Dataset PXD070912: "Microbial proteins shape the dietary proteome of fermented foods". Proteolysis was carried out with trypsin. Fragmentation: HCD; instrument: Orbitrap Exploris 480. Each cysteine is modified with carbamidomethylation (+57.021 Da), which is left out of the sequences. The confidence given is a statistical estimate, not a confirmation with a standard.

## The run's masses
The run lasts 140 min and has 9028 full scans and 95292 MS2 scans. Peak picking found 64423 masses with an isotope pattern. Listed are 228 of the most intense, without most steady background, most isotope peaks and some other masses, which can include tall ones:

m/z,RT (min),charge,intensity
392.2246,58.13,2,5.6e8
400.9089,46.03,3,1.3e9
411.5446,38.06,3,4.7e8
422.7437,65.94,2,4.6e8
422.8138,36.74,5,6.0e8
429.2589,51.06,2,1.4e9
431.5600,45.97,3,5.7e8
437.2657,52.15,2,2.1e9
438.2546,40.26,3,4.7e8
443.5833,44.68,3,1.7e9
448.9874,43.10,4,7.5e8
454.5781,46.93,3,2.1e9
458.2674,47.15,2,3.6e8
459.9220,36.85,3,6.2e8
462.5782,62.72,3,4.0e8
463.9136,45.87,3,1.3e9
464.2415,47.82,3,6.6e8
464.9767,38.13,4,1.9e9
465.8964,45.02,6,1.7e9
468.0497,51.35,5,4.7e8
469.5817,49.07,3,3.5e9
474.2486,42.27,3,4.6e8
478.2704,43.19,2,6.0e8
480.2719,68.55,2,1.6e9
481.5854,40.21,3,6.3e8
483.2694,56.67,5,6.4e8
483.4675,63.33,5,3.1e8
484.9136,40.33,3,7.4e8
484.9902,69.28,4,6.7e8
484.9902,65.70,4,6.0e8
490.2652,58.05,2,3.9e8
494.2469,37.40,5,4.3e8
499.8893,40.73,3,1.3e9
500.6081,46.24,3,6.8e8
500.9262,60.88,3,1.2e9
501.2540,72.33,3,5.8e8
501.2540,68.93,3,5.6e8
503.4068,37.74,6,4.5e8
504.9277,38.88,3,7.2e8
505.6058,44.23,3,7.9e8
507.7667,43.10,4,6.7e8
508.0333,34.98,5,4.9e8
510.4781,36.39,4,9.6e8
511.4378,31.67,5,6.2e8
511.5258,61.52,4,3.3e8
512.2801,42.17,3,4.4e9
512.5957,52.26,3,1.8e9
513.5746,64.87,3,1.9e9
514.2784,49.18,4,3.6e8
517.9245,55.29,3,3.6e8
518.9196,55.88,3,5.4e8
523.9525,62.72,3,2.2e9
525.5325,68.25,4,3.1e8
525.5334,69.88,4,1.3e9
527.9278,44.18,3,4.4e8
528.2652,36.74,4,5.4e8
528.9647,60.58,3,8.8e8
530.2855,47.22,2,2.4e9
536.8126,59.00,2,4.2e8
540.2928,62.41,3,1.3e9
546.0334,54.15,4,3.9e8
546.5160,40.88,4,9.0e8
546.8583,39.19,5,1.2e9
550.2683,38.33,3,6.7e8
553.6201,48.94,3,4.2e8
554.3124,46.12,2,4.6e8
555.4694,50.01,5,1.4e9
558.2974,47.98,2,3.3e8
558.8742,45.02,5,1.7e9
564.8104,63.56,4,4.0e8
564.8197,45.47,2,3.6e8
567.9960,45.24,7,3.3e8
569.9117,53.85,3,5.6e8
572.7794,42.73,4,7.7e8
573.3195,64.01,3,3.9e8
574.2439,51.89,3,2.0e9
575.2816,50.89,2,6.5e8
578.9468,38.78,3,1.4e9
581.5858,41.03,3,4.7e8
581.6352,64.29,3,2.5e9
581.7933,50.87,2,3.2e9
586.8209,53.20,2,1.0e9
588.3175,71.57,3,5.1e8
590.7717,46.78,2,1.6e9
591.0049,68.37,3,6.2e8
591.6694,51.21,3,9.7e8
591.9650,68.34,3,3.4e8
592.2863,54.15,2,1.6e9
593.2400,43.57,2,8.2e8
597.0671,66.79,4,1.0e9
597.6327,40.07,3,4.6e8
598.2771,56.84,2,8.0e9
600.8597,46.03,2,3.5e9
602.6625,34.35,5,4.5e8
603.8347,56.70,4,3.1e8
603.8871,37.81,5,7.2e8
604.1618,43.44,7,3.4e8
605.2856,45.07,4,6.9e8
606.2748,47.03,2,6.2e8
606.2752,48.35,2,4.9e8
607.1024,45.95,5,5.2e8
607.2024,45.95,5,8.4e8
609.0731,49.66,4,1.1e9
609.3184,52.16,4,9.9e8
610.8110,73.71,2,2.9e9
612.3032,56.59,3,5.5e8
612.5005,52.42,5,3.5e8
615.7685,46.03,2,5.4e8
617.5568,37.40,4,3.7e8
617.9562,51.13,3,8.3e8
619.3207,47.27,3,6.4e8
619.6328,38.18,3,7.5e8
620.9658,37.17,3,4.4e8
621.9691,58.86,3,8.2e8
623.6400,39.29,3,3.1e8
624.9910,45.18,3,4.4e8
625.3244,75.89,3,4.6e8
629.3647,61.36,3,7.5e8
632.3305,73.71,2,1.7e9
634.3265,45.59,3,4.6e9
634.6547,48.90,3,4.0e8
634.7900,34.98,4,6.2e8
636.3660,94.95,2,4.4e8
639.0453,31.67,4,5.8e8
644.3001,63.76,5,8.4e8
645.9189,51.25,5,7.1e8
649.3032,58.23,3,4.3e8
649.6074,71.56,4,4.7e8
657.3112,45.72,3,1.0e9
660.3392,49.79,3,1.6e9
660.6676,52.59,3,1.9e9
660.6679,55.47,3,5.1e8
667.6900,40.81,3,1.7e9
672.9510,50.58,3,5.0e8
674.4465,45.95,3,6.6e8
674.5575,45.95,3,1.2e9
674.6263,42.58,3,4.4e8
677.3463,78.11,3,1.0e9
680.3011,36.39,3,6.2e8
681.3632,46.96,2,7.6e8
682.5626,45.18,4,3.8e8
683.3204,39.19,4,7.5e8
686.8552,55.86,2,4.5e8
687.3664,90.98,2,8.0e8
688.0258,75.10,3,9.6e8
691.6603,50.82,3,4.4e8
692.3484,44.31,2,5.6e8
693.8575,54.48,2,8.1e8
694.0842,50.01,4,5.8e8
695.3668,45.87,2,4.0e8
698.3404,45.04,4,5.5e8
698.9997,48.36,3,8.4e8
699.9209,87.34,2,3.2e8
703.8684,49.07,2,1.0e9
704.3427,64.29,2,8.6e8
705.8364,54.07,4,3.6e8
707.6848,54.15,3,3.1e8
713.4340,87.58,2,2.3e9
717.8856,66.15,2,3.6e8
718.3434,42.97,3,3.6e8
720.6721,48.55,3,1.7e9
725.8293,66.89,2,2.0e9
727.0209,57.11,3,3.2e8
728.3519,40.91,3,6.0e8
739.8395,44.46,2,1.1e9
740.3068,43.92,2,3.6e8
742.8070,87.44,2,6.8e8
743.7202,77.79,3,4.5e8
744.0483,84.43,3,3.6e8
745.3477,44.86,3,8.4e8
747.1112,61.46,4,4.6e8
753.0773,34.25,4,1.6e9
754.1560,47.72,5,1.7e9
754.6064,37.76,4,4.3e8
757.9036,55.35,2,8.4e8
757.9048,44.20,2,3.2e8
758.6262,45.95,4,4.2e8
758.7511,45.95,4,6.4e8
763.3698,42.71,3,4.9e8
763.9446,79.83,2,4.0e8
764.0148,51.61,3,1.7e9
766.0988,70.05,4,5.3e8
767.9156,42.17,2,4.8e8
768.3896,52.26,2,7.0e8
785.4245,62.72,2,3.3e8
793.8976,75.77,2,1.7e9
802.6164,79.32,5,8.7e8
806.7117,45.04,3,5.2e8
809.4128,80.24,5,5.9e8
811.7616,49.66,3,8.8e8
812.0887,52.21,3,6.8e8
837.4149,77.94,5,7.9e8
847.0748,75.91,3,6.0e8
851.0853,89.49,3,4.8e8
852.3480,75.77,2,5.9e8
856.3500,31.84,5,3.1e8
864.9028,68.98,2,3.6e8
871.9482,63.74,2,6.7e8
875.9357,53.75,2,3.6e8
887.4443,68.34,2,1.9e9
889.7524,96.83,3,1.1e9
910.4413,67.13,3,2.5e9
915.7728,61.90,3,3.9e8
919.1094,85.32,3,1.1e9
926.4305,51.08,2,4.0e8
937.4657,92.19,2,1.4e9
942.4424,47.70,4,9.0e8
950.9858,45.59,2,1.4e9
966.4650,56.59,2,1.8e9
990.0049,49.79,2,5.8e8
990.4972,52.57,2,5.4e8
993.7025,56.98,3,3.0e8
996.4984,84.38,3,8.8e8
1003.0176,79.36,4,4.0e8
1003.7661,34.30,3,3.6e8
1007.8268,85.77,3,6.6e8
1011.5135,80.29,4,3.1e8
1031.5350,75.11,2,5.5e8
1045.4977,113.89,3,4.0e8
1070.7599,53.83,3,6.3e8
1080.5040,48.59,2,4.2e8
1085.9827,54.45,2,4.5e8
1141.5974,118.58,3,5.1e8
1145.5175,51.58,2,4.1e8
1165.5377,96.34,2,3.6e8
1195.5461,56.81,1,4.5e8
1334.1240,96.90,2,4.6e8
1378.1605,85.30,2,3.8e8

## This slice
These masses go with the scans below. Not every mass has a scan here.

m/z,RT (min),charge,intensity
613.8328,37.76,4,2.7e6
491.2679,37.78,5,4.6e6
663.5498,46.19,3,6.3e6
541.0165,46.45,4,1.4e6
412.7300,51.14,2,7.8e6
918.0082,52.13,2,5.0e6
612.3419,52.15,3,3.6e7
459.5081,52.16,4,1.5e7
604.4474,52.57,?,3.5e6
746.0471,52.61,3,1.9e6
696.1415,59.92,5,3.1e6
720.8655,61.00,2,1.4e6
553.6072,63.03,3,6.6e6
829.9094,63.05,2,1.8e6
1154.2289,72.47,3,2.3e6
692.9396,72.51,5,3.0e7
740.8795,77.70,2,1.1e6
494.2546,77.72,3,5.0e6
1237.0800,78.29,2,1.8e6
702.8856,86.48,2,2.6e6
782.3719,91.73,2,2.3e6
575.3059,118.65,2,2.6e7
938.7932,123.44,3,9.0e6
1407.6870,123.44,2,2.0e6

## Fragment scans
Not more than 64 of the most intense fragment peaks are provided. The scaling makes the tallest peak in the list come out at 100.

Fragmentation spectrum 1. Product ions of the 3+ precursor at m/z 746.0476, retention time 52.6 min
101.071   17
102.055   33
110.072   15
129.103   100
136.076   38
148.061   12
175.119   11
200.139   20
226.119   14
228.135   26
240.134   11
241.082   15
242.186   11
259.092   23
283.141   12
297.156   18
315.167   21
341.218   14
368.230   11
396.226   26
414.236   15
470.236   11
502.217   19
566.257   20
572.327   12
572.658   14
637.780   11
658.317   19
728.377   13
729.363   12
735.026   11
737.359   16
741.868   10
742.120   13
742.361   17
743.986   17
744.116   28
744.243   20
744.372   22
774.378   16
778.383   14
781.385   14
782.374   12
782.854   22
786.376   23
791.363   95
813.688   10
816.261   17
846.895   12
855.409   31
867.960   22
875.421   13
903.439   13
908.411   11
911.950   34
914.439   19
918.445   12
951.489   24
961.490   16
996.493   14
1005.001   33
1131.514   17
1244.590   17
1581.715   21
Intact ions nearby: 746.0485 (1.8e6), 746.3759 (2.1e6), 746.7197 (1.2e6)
Peak labels:
ion	m/z
y1	148.06
y4	502.22
y5	658.32
y6	786.38
y7	914.44
y13	1581.72
y13^2+	791.36
y14^2+	855.41
y15^2+	911.95
y16^2+	961.49
y17^2+	1005.00
b3	228.14
b4	315.17
b5	414.24
b16^2+	867.96
y2-H2O	259.09
y13-NH3^2+	782.85
y14-NH3^2+	846.90
y15-NH3^2+	903.44
y17-NH3^2+	996.49
b4-H2O	297.16
b5-H2O	396.23
a3	200.14
int PQ	226.12
int IK	242.19
imm. Q	101.07
imm. E	102.06
Peptide call: GGLSVIKPPTDEQQQRPQEE
Confidence in the match: confident, 99%

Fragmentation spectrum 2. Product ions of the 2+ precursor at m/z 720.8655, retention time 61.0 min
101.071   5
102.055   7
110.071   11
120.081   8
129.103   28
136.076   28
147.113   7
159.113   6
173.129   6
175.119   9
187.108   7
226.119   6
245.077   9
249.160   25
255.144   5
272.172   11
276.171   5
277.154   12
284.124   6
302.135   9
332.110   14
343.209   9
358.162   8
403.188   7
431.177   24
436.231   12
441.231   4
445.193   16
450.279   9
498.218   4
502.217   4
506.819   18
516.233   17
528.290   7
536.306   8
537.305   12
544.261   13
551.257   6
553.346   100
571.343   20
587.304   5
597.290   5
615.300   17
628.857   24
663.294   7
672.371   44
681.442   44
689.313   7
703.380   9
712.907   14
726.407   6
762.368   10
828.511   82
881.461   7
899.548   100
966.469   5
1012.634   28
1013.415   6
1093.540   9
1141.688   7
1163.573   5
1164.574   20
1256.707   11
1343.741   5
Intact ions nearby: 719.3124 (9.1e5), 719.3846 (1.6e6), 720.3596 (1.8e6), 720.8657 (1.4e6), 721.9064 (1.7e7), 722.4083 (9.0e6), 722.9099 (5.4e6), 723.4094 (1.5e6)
Peak labels:
ion	m/z
y1	175.12
y6	726.41
a2	173.13
imm. E	102.06
imm. H	110.07
imm. F	120.08
Peptide call: TVGVDNEPIFHGR
Confidence in the match: unlikely, 35%

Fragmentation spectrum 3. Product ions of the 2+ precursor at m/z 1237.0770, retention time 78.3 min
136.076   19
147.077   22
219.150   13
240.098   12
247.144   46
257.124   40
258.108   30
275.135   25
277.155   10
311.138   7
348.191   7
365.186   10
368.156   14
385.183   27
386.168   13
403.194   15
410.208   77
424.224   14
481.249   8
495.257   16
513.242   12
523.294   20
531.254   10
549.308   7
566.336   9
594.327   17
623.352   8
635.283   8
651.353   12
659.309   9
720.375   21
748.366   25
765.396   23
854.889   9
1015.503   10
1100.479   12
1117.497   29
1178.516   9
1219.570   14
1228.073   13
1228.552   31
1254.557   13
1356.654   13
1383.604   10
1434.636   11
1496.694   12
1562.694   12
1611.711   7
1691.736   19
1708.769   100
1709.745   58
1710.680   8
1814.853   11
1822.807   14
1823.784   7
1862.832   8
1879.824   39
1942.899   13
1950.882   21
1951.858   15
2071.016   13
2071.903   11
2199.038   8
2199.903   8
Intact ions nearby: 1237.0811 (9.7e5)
Peak labels:
ion	m/z
y1	147.08
y2	275.14
y3	403.19
y4	531.25
y5	659.31
y9	1117.50
y10	1254.56
y11	1383.60
y12	1496.69
y13	1611.71
y14	1708.77
y14^2+	854.89
y15	1822.81
y16	1879.82
y17	1950.88
b2	247.14
b3	410.21
b4	523.29
b5	594.33
b6	651.35
b7	765.40
b12	1356.65
b16	1814.85
b17	1942.90
b19	2199.04
y2-H2O	257.12
y2-NH3	258.11
y3-H2O	385.18
y3-NH3	386.17
y4-H2O	513.24
y9-NH3	1100.48
y14-NH3	1691.74
y16-NH3	1862.83
b7-NH3	748.37
a2	219.15
a5	566.34
precursor-H2O^2+	1228.07
precursor-NH3^2+	1228.55
int YL	277.16
int FY	311.14
int YLA	348.19
int FYL	424.22
imm. Y	136.08
Peptide call: VFYLAGNPDIEHPETMQQQQQ
Confidence in the match: confident, 99%

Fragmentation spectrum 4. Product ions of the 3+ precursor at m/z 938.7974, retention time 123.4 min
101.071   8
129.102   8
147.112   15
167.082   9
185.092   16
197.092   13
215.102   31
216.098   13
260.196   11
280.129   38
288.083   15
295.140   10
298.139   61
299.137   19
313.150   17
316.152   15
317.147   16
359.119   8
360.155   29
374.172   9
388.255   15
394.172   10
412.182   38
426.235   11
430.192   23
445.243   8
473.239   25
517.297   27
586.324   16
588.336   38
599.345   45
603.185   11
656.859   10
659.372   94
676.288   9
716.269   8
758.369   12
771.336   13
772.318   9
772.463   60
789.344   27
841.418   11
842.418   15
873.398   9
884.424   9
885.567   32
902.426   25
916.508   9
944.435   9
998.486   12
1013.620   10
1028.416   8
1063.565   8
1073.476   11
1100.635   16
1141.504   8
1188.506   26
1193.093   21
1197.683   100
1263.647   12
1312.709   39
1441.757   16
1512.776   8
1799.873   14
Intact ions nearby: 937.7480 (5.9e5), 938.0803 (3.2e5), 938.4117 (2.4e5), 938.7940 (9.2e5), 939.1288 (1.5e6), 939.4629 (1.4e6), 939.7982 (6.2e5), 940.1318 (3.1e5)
Peak labels:
ion	m/z
y1	147.11
y2	260.20
y3	388.26
y4	517.30
y5	588.34
y6	659.37
y7	772.46
y10	1100.64
y11	1197.68
y11^2+	599.35
y12	1312.71
y12^2+	656.86
y13	1441.76
y14	1512.78
y17	1799.87
y22^2+	1193.09
b2	215.10
b3	316.15
b4	430.19
b7	789.34
b8	902.43
y1-H2O	129.10
b2-H2O	197.09
b3-H2O	298.14
b4-H2O	412.18
b7-H2O	771.34
b7-NH3	772.32
b8-H2O	884.42
b9-NH3	998.49
int PS-H2O	167.08
int PS	185.09
int TN	216.10
int GDD	288.08
int TNP-H2O	295.14
int TTN-H2O	299.14
int TNP	313.15
int TTN	317.15
int GDDA	359.12
int PFD	360.16
int PSQL	426.24
int PFDL	473.24
int PFDLL	586.32
imm. Q	101.07
Peptide call: (+42.01)-ATTNPFDLLGDDAEDPSQLIAAEQLK
Confidence in the match: confident, 99%

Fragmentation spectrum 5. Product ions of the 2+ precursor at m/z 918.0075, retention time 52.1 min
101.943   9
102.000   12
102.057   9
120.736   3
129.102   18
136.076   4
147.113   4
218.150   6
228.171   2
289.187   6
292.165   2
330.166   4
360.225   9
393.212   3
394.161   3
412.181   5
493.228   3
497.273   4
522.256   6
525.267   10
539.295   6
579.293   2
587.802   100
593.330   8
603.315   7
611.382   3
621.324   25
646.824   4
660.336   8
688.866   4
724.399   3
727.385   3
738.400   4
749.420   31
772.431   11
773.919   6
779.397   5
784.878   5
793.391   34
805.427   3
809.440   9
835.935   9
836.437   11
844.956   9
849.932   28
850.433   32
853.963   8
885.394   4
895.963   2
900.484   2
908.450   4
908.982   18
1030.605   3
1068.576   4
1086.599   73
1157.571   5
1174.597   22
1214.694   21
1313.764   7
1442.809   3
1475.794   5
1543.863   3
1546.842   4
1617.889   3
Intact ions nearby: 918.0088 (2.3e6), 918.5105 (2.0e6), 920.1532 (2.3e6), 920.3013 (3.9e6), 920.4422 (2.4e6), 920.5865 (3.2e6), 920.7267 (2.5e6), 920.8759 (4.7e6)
Peak labels:
ion	m/z
y1	147.11
y2	218.15
y3	289.19
y4	360.23
y8	805.43
y11	1086.60
y12	1214.69
y13	1313.76
y14	1442.81
y15	1543.86
y15^2+	772.43
y16^2+	853.96
b2	292.17
b3	393.21
b4	522.26
b5	621.32
b6	749.42
b12^2+	688.87
b13	1475.79
b13^2+	738.40
b14	1546.84
b14^2+	773.92
b15^2+	809.44
b16^2+	844.96
y1-H2O	129.10
b5-H2O	603.32
b8-NH3	900.48
b16-NH3^2+	836.44
a5	593.33
int VK	228.17
int TEV	330.17
int YTE	394.16
int YTEV	493.23
int PALTN	497.27
imm. Y	136.08
Peptide call: KYTEVKPALTNMVAAAK
Confidence in the match: confident, 99%

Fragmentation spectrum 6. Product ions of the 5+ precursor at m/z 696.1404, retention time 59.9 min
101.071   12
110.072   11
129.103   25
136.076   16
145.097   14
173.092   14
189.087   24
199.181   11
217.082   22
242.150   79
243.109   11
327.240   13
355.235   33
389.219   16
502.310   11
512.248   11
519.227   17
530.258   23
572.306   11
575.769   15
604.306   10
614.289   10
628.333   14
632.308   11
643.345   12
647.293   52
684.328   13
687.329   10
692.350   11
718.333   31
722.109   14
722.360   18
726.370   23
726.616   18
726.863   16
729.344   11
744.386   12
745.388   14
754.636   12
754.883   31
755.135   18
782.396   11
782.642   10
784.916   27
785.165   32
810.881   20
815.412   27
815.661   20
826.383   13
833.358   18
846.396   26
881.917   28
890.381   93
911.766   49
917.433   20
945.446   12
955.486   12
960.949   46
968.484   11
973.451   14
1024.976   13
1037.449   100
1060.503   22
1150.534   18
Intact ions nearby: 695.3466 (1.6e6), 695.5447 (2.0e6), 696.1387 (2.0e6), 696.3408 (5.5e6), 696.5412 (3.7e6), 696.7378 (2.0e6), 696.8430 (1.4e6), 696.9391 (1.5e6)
Peak labels:
ion	m/z
y12^2+	729.34
y13^2+	810.88
y14^2+	846.40
y15^2+	881.92
y16^2+	917.43
y17^2+	960.95
y18^2+	1024.98
y19^2+	1060.50
y26^3+	911.77
y27^3+	945.45
b2	173.09
b6	530.26
b7	643.35
b8	744.39
b11	955.49
y1-H2O	129.10
b6-H2O	512.25
a2	145.10
int GLA	242.15
imm. Q	101.07
imm. H	110.07
imm. Y	136.08
Peptide call: ATGSNVITPGGLAAM(+15.99)AQSAAAYNADCKHDQDKVK
Confidence in the match: probable, 90%

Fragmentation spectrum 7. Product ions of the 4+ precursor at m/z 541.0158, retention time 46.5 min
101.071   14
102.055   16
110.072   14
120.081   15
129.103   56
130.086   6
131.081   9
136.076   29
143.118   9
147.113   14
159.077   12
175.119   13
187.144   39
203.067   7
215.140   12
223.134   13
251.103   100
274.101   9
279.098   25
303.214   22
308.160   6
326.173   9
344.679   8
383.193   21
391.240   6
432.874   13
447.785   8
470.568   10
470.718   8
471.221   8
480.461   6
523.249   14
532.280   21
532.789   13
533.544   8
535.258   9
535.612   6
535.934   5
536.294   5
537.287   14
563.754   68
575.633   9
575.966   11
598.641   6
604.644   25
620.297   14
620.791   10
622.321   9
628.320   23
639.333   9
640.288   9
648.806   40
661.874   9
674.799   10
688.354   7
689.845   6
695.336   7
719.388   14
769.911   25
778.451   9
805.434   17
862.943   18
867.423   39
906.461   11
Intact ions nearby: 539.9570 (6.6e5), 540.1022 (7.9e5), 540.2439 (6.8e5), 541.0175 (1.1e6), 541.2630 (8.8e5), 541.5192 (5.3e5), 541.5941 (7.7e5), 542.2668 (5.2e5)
Peak labels:
ion	m/z
y1	147.11
y6	695.34
y12^2+	661.87
y13^2+	719.39
y14^2+	769.91
y15^2+	805.43
y15^3+	537.29
y16^2+	862.94
y16^3+	575.63
y17^2+	906.46
y17^3+	604.64
y18^3+	628.32
b2	279.10
y1-H2O	129.10
y1-NH3	130.09
a2	251.10
int ASD	274.10
imm. Q	101.07
imm. Y	136.08
y16^3+ isotope	575.97
Peptide call: DYASDATDAAKKTKDYAAQK
Confidence in the match: probable, 90%

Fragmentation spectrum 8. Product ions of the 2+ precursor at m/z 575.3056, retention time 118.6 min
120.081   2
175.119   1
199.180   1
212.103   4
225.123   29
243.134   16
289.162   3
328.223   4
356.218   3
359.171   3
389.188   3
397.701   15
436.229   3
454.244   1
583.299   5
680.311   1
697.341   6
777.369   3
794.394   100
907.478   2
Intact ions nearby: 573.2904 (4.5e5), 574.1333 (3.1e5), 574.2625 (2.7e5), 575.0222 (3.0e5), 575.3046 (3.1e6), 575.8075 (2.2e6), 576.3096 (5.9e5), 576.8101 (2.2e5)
Peak labels:
ion	m/z
y1	175.12
y3	289.16
y4	436.23
y5	583.30
y6	697.34
y7	794.39
y7^2+	397.70
y8	907.48
y8^2+	454.24
b2	243.13
b3	356.22
y6-NH3	680.31
y7-NH3	777.37
y7-NH3^2+	389.19
b2-H2O	225.12
a3	328.22
int PN	212.10
int PNF	359.17
imm. F	120.08
Peptide call: (+42.01)-SLIPNFFGGR
Confidence in the match: confident, 99%

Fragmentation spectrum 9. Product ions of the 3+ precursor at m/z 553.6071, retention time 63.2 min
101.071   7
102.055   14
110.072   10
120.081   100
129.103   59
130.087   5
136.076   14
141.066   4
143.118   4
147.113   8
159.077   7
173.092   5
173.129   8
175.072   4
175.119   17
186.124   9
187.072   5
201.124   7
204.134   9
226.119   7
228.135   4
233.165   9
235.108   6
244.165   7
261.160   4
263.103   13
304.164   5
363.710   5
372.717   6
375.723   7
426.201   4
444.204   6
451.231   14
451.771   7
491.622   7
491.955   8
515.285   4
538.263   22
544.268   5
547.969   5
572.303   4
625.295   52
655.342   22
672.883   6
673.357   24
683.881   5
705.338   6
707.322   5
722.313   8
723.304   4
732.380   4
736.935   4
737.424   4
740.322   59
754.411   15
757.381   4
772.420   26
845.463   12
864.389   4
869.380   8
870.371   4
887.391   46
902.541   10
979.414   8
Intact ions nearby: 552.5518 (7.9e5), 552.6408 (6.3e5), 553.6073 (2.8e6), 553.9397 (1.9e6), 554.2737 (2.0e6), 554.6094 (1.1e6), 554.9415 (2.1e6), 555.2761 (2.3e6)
Peak labels:
ion	m/z
y1	175.12
y2	304.16
y3	451.23
y3^2+	226.12
y4	538.26
y5	625.30
y6	740.32
y7	887.39
y7^2+	444.20
b2	186.12
b5	515.29
b6	572.30
b7	673.36
b8	772.42
y6-H2O	722.31
y7-H2O	869.38
y7-NH3	870.37
b7-H2O	655.34
b8-H2O	754.41
int GT-H2O	141.07
int GT	159.08
int TV-CO	173.13
int SS	175.07
int TV	201.12
int SF	235.11
int FD	263.10
imm. E	102.06
imm. F	120.08
Peptide call: GKLTDGTVFDSSFER
Confidence in the match: confident, 99%

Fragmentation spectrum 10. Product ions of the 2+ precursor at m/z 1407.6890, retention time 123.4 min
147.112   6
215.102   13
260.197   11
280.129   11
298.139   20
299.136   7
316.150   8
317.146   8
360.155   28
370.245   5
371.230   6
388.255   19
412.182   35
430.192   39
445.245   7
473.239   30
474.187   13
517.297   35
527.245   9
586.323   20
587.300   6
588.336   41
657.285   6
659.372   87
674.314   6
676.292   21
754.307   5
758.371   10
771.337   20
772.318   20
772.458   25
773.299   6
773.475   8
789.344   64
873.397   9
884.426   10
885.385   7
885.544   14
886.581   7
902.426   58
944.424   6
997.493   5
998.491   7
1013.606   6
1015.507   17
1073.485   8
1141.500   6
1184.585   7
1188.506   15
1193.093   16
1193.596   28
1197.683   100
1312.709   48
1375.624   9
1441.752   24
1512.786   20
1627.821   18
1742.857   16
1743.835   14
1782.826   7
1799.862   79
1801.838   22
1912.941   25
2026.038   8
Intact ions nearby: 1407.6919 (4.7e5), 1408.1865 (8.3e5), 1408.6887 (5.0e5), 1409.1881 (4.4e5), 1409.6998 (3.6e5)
Same neutral mass as scan 4, in a different charge state and at about the same time. Shared peaks include that scan's y6, y7, y11, y12, y13, y14, y17 and y22^2+.
Peak labels:
ion	m/z
y1	147.11
y2	260.20
y3	388.26
y4	517.30
y5	588.34
y6	659.37
y7	772.46
y8	885.54
y9	1013.61
y11	1197.68
y12	1312.71
y13	1441.75
y14	1512.79
y15	1627.82
y16	1742.86
y17	1799.86
y18	1912.94
y19	2026.04
y22^2+	1193.09
b2	215.10
b3	316.15
b4	430.19
b5	527.25
b6	674.31
b7	789.34
b8	902.43
b9	1015.51
y3-H2O	370.25
y3-NH3	371.23
y17-NH3	1782.83
y22-NH3^2+	1184.59
b3-H2O	298.14
b4-H2O	412.18
b6-NH3	657.29
b7-H2O	771.34
b7-NH3	772.32
b9-H2O	997.49
int TTN-H2O	299.14
int TTN	317.15
int PFD	360.16
int PFDL	473.24
int PFDLL	586.32
y22^2+ isotope	1193.60
Peptide call: (+42.01)-ATTNPFDLLGDDAEDPSQLIAAEQLK
Confidence in the match: confident, 99%

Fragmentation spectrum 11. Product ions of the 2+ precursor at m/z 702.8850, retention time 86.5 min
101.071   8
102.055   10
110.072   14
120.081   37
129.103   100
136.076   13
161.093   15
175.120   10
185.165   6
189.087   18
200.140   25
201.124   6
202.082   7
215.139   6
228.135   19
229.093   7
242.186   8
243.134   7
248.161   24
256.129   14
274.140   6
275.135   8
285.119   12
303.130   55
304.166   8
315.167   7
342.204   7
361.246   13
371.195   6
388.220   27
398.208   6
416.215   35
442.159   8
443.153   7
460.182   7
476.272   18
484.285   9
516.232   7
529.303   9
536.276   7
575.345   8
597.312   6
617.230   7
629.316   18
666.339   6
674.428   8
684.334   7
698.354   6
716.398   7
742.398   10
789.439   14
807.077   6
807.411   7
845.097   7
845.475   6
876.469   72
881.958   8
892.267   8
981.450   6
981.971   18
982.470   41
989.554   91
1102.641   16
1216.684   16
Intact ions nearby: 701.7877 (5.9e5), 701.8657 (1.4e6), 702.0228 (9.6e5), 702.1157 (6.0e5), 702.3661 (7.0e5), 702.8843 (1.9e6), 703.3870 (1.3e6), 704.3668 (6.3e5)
Peak labels:
ion	m/z
y2	248.16
y3	361.25
y4	476.27
y5	575.35
y7	789.44
y8	876.47
y9	989.55
y10	1102.64
y11	1216.68
b2	189.09
b3	303.13
b4	416.22
b5	529.30
y1-H2O	102.06
b3-H2O	285.12
b4-H2O	398.21
a2	161.09
a3	275.14
a4	388.22
int NI-CO	200.14
int LS	201.12
int SN	202.08
int NI	228.14
int LK	242.19
int SNI	315.17
Peptide call: TSNILSDVVDLKT
Confidence in the match: confident, 99%

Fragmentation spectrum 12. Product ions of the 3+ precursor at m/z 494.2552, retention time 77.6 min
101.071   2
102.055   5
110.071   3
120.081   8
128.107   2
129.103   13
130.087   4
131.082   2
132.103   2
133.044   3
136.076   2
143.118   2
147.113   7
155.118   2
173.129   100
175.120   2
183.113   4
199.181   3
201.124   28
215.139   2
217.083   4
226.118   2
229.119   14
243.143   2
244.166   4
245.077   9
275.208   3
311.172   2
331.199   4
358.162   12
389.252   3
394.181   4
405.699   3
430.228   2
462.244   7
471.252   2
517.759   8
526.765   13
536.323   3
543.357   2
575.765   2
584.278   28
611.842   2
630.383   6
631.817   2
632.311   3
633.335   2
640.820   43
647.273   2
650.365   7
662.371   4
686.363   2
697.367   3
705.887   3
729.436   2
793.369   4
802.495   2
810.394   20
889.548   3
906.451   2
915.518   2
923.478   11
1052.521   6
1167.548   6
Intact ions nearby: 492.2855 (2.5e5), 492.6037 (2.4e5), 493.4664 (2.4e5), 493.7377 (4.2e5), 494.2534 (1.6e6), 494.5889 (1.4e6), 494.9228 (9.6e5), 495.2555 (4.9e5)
Peak labels:
ion	m/z
y1	147.11
y2	275.21
y3	389.25
y4	536.32
y5	650.37
y6	810.39
y6^2+	405.70
y7	923.48
y7^2+	462.24
y8	1052.52
y8^2+	526.77
y9	1167.55
y9^2+	584.28
y10^2+	640.82
y11^2+	697.37
b2	201.12
y1-H2O	129.10
y1-NH3	130.09
y5-NH3	633.34
y6-NH3	793.37
y7-NH3	906.45
y8-H2O^2+	517.76
y9-NH3^2+	575.77
y10-H2O^2+	631.82
y10-NH3^2+	632.31
b2-H2O	183.11
a2	173.13
int DE-CO	217.08
int LD	229.12
int DE	245.08
int LDE	358.16
imm. E	102.06
imm. F	120.08
imm. C(cam)	133.04
Peptide call: SLLDELCNFNKK
Confidence in the match: confident, 99%

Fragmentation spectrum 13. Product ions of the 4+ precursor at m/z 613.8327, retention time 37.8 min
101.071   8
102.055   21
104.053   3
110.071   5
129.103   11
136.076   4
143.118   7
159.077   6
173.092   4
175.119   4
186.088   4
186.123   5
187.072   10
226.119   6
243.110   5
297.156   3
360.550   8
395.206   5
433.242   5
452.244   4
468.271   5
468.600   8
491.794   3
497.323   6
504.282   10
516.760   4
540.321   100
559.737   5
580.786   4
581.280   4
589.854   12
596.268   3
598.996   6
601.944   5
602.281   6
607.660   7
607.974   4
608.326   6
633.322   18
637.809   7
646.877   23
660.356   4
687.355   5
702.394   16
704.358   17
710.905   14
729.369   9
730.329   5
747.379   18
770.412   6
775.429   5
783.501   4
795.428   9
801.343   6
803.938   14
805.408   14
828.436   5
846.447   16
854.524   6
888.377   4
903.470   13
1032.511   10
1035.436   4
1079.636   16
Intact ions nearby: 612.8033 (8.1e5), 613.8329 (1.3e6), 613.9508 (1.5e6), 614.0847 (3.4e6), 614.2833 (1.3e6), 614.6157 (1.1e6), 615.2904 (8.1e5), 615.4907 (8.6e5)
Peak labels:
ion	m/z
y1	175.12
y4	497.32
y8	854.52
y9^2+	491.79
y10	1079.64
y10^2+	540.32
y10^3+	360.55
y11^2+	589.85
y12^2+	646.88
y13^2+	710.91
y14^2+	775.43
y15^2+	803.94
b4	395.21
b8	747.38
b9	846.45
b10	903.47
b10^2+	452.24
b11	1032.51
b11^2+	516.76
b12^2+	580.79
b13^2+	637.81
y13-NH3^2+	702.39
y15-NH3^2+	795.43
b8-H2O	729.37
b9-H2O	828.44
a2	143.12
int AS	159.08
int GE	187.07
int PQ	226.12
int QN	243.11
int PQA	297.16
imm. Q	101.07
imm. E	102.06
imm. H	110.07
Peptide call: AVSHPPASVGEQNVPQAGTKPKPR
Confidence in the match: confident, 99%

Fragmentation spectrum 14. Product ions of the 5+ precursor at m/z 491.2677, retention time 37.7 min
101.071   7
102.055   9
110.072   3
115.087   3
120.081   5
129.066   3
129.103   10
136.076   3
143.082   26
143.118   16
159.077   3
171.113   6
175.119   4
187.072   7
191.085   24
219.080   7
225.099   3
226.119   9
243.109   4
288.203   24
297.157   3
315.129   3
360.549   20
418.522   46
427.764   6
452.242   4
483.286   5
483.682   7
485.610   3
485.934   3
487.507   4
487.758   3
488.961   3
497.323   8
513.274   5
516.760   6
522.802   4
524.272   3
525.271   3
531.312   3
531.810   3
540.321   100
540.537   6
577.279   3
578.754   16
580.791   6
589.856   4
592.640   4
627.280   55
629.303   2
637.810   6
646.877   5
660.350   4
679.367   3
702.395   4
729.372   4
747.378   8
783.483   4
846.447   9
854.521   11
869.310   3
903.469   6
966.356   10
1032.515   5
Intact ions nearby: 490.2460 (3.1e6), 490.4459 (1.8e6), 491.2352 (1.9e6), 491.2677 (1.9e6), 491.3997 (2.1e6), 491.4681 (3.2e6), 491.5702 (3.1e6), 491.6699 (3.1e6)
The same neutral mass as scan 13, in a different charge state and at about the same time. Shared peaks include scan 13's b13^2+, y1, y4, y8, y10^2+, y10^3+, y11^2+ and y12^2+.
Peak labels:
ion	m/z
y1	175.12
y4	497.32
y7	783.48
y8	854.52
y8^2+	427.76
y10^2+	540.32
y10^3+	360.55
y11^2+	589.86
y12^2+	646.88
b2	171.11
b7	660.35
b8	747.38
b9	846.45
b10	903.47
b10^2+	452.24
b11	1032.52
b11^2+	516.76
b12^2+	580.79
b13^2+	637.81
y9-NH3^2+	483.29
y10-H2O^2+	531.31
y10-NH3^2+	531.81
y13-NH3^2+	702.40
b8-H2O	729.37
b13-NH3^2+	629.30
a2	143.12
int AG	129.07
int AS	159.08
int GE	187.07
int SH	225.10
int PQ	226.12
int QN	243.11
int PQA	297.16
int GEQ	315.13
imm. Q	101.07
imm. E	102.06
imm. H	110.07
Peptide call: AVSHPPASVGEQNVPQAGTKPKPR
Confidence in the match: confident, 99%

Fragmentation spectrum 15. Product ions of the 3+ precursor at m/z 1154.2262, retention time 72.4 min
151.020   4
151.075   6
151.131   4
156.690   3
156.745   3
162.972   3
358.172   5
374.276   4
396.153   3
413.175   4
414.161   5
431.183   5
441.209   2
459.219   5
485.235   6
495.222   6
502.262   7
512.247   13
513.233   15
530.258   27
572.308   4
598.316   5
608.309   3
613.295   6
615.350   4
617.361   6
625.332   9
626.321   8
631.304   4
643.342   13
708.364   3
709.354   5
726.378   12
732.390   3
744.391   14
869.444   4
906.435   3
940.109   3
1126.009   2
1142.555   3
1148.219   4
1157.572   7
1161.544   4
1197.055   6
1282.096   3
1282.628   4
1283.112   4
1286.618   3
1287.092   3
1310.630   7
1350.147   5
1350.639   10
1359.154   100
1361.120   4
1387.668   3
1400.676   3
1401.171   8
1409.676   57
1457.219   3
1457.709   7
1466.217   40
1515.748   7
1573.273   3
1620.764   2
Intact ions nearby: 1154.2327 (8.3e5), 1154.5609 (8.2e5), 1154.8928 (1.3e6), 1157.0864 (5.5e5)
Against scan 6, this peptide measures about 16.01 Da lighter. Recurring here: scan 6's b6, b7 and b8.
Peak labels:
ion	m/z
y3	374.28
y5	617.36
y6	732.39
y7	869.44
y9	1157.57
y12	1457.71
y13	1620.76
y20^2+	1126.01
y21^2+	1161.54
y22^2+	1197.06
y24^2+	1282.10
y25^2+	1310.63
y26^2+	1359.15
y27^2+	1409.68
y28^2+	1466.22
y29^2+	1515.75
b5	431.18
b6	530.26
b7	643.34
b8	744.39
y26-H2O^2+	1350.15
y26-NH3^2+	1350.64
y27-H2O^2+	1400.68
y27-NH3^2+	1401.17
y28-H2O^2+	1457.22
b5-H2O	413.18
b5-NH3	414.16
b6-H2O	512.25
b6-NH3	513.23
b7-H2O	625.33
b7-NH3	626.32
b8-H2O	726.38
a6	502.26
a7	615.35
precursor-H2O^3+	1148.22
int GSNV	358.17
Peptide call: ATGSNVITPGGLAAMAQSAAAYNADCKHDQDKVK
Confidence in the match: probable, 90%

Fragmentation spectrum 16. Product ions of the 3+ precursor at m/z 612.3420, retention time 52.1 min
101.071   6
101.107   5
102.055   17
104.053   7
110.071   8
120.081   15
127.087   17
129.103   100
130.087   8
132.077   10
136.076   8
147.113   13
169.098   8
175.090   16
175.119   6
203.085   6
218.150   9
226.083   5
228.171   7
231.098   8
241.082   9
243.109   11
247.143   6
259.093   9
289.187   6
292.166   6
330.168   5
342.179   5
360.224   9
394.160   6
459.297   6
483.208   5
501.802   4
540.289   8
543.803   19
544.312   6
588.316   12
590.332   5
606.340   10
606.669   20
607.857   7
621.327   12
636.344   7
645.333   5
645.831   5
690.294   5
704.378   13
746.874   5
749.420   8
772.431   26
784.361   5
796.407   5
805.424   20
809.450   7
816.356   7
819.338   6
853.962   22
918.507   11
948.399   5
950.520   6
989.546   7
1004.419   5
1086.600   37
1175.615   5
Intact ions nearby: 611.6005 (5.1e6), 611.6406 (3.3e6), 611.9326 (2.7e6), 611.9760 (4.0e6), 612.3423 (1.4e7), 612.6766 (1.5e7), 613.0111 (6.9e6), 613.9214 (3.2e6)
The same neutral mass as scan 5, in a different charge state and at about the same time. The peaks in common include that scan's y1, y2, y3, y4, y8, y11, y15^2+ and y16^2+.
Peak labels:
ion	m/z
y1	147.11
y2	218.15
y3	289.19
y4	360.22
y5	459.30
y6	590.33
y7	704.38
y8	805.42
y9	918.51
y10	989.55
y11	1086.60
y11^2+	543.80
y15^2+	772.43
y16^2+	853.96
b2	292.17
b5	621.33
b6	749.42
y1-H2O	129.10
y1-NH3	130.09
a1	101.11
precursor-H2O^3+	606.34
precursor-NH3^3+	606.67
int PA	169.10
int VK	228.17
int TE	231.10
int TEV	330.17
int YTE	394.16
imm. E	102.06
imm. M	104.05
imm. Y	136.08
Peptide call: KYTEVKPALTNMVAAAK
Confidence in the match: confident, 99%

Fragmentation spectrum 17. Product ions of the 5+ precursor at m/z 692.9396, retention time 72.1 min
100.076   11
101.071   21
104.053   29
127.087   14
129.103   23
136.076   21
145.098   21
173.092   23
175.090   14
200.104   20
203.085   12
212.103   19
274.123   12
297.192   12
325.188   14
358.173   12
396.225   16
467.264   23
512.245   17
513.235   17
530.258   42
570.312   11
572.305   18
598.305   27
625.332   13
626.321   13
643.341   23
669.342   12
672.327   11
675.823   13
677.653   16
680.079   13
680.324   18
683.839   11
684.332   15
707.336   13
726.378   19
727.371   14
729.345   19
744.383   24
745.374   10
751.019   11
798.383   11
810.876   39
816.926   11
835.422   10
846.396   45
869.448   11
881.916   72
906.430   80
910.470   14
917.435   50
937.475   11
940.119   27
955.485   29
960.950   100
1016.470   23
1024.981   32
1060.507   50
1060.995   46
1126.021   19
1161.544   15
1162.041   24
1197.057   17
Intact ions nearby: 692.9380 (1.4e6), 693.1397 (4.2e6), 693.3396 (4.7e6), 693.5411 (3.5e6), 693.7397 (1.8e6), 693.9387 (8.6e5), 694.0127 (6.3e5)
Same neutral mass as scan 15, in a different charge state and at about the same time. Shared peaks include that scan's b6, b7, b8, y7, y20^2+, y21^2+ and y22^2+.
Peak labels:
ion	m/z
y7	869.45
y11^2+	672.33
y12^2+	729.35
y13^2+	810.88
y14^2+	846.40
y15^2+	881.92
y16^2+	917.44
y17^2+	960.95
y18^2+	1024.98
y19^2+	1060.51
y19^3+	707.34
y20^2+	1126.02
y20^3+	751.02
y21^2+	1161.54
y22^2+	1197.06
y22^3+	798.38
y26^3+	906.43
y27^3+	940.12
b2	173.09
b6	530.26
b7	643.34
b8	744.38
b11	955.49
y1-H2O	129.10
y18-NH3^2+	1016.47
b3-H2O	212.10
b6-H2O	512.25
b6-NH3	513.24
b7-H2O	625.33
b7-NH3	626.32
b8-H2O	726.38
b8-NH3	727.37
b11-H2O	937.48
a2	145.10
int AM-CO	175.09
int AQ	200.10
int AM	203.09
int AAM	274.12
int PGGL	325.19
int GSNV	358.17
int PGGLA	396.23
int PGGLAA	467.26
imm. Q	101.07
imm. M	104.05
imm. Y	136.08
y21^2+ isotope	1162.04
Peptide call: ATGSNVITPGGLAAMAQSAAAYNADCKHDQDKVK
Confidence in the match: confident, 99%

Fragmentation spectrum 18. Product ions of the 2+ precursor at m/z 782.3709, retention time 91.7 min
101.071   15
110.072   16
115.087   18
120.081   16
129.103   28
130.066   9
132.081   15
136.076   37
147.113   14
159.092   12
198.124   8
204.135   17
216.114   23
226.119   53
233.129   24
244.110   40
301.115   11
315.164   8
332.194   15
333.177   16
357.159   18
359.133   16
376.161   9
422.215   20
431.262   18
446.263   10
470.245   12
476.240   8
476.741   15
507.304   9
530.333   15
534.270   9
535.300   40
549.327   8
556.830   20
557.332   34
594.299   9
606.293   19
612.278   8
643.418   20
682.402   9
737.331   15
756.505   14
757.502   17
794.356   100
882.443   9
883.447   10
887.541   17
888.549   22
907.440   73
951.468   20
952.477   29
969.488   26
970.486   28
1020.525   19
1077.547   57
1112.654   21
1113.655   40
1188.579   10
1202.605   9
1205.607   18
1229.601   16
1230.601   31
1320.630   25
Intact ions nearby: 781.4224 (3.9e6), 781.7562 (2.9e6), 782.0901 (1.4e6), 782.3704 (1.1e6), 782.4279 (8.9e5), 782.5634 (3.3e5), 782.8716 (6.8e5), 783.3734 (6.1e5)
Peak labels:
ion	m/z
y1	147.11
y3	333.18
y4	446.26
y5	606.29
y6	737.33
y7	794.36
y8	907.44
y9	1020.53
y10	1077.55
y11	1205.61
y12	1320.63
b2	244.11
b3	359.13
y1-H2O	129.10
y3-H2O	315.16
y11-NH3	1188.58
y11-H2O^2+	594.30
a2	216.11
int DQG	301.12
imm. Q	101.07
imm. W	159.09
Peptide call: GWDQGLLGMCLGEK
Confidence in the match: confident, 98%
Likely co-fragmented peptide: NGLHLPSYSPYPQMIIVVQGK, charge 3, m/z 781.09; its peaks: y2 204.14, y3 332.19, b4 422.22, y4 431.26, y5 530.33, b5 535.30, y6 643.42, y7 756.51, y8 887.54, b9 969.49, y10 1112.65, b11 1229.60

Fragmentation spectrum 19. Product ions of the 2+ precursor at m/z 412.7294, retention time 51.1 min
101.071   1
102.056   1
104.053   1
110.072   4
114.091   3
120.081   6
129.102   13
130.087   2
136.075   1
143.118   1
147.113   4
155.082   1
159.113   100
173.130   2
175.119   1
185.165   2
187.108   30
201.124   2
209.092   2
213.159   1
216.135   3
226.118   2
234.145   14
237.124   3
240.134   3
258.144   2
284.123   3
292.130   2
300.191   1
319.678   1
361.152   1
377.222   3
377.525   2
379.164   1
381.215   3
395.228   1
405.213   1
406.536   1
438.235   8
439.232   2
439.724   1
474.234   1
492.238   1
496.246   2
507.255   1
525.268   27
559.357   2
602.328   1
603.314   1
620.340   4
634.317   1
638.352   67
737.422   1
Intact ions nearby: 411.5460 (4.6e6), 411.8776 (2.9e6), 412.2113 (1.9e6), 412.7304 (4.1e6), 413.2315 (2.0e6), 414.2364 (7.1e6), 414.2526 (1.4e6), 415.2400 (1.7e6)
Peak labels:
ion	m/z
y1	147.11
y2	234.15
y3	381.22
y4	438.24
y5	525.27
y6	638.35
y6^2+	319.68
y7	737.42
b2	187.11
b3	300.19
y1-H2O	129.10
y1-NH3	130.09
y2-H2O	216.14
y5-H2O	507.26
y6-H2O	620.34
a2	159.11
int LS-CO	173.13
int VL-CO	185.17
int LS	201.12
int VL	213.16
int LSG-H2O	240.13
int LSG	258.14
int SGF	292.13
int SGFS	379.16
int LSGF	405.21
imm. F	120.08
Peptide call: SVLSGFSK
Confidence in the match: confident, 99%

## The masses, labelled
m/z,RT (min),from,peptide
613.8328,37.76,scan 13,AVSHPPASVGEQNVPQAGTKPKPR
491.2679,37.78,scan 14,AVSHPPASVGEQNVPQAGTKPKPR
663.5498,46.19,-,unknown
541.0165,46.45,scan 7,DYASDATDAAKKTKDYAAQK
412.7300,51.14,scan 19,SVLSGFSK
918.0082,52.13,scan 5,KYTEVKPALTNMVAAAK
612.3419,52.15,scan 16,KYTEVKPALTNMVAAAK
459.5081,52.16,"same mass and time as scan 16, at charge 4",KYTEVKPALTNMVAAAK
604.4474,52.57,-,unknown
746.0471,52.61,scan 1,GGLSVIKPPTDEQQQRPQEE
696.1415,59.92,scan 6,ATGSNVITPGGLAAM(+15.99)AQSAAAYNADCKHDQDKVK
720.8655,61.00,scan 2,TVGVDNEPIFHGR (only a guess)
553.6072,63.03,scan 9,GKLTDGTVFDSSFER
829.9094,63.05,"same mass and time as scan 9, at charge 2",GKLTDGTVFDSSFER
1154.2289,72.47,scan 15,ATGSNVITPGGLAAMAQSAAAYNADCKHDQDKVK
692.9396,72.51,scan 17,ATGSNVITPGGLAAMAQSAAAYNADCKHDQDKVK
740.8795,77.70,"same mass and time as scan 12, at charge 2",SLLDELCNFNKK
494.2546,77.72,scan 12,SLLDELCNFNKK
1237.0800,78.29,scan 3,VFYLAGNPDIEHPETMQQQQQ
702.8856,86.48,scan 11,TSNILSDVVDLKT
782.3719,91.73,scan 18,GWDQGLLGMCLGEK
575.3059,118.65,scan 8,(+42.01)-SLIPNFFGGR
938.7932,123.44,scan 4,(+42.01)-ATTNPFDLLGDDAEDPSQLIAAEQLK
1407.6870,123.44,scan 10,(+42.01)-ATTNPFDLLGDDAEDPSQLIAAEQLK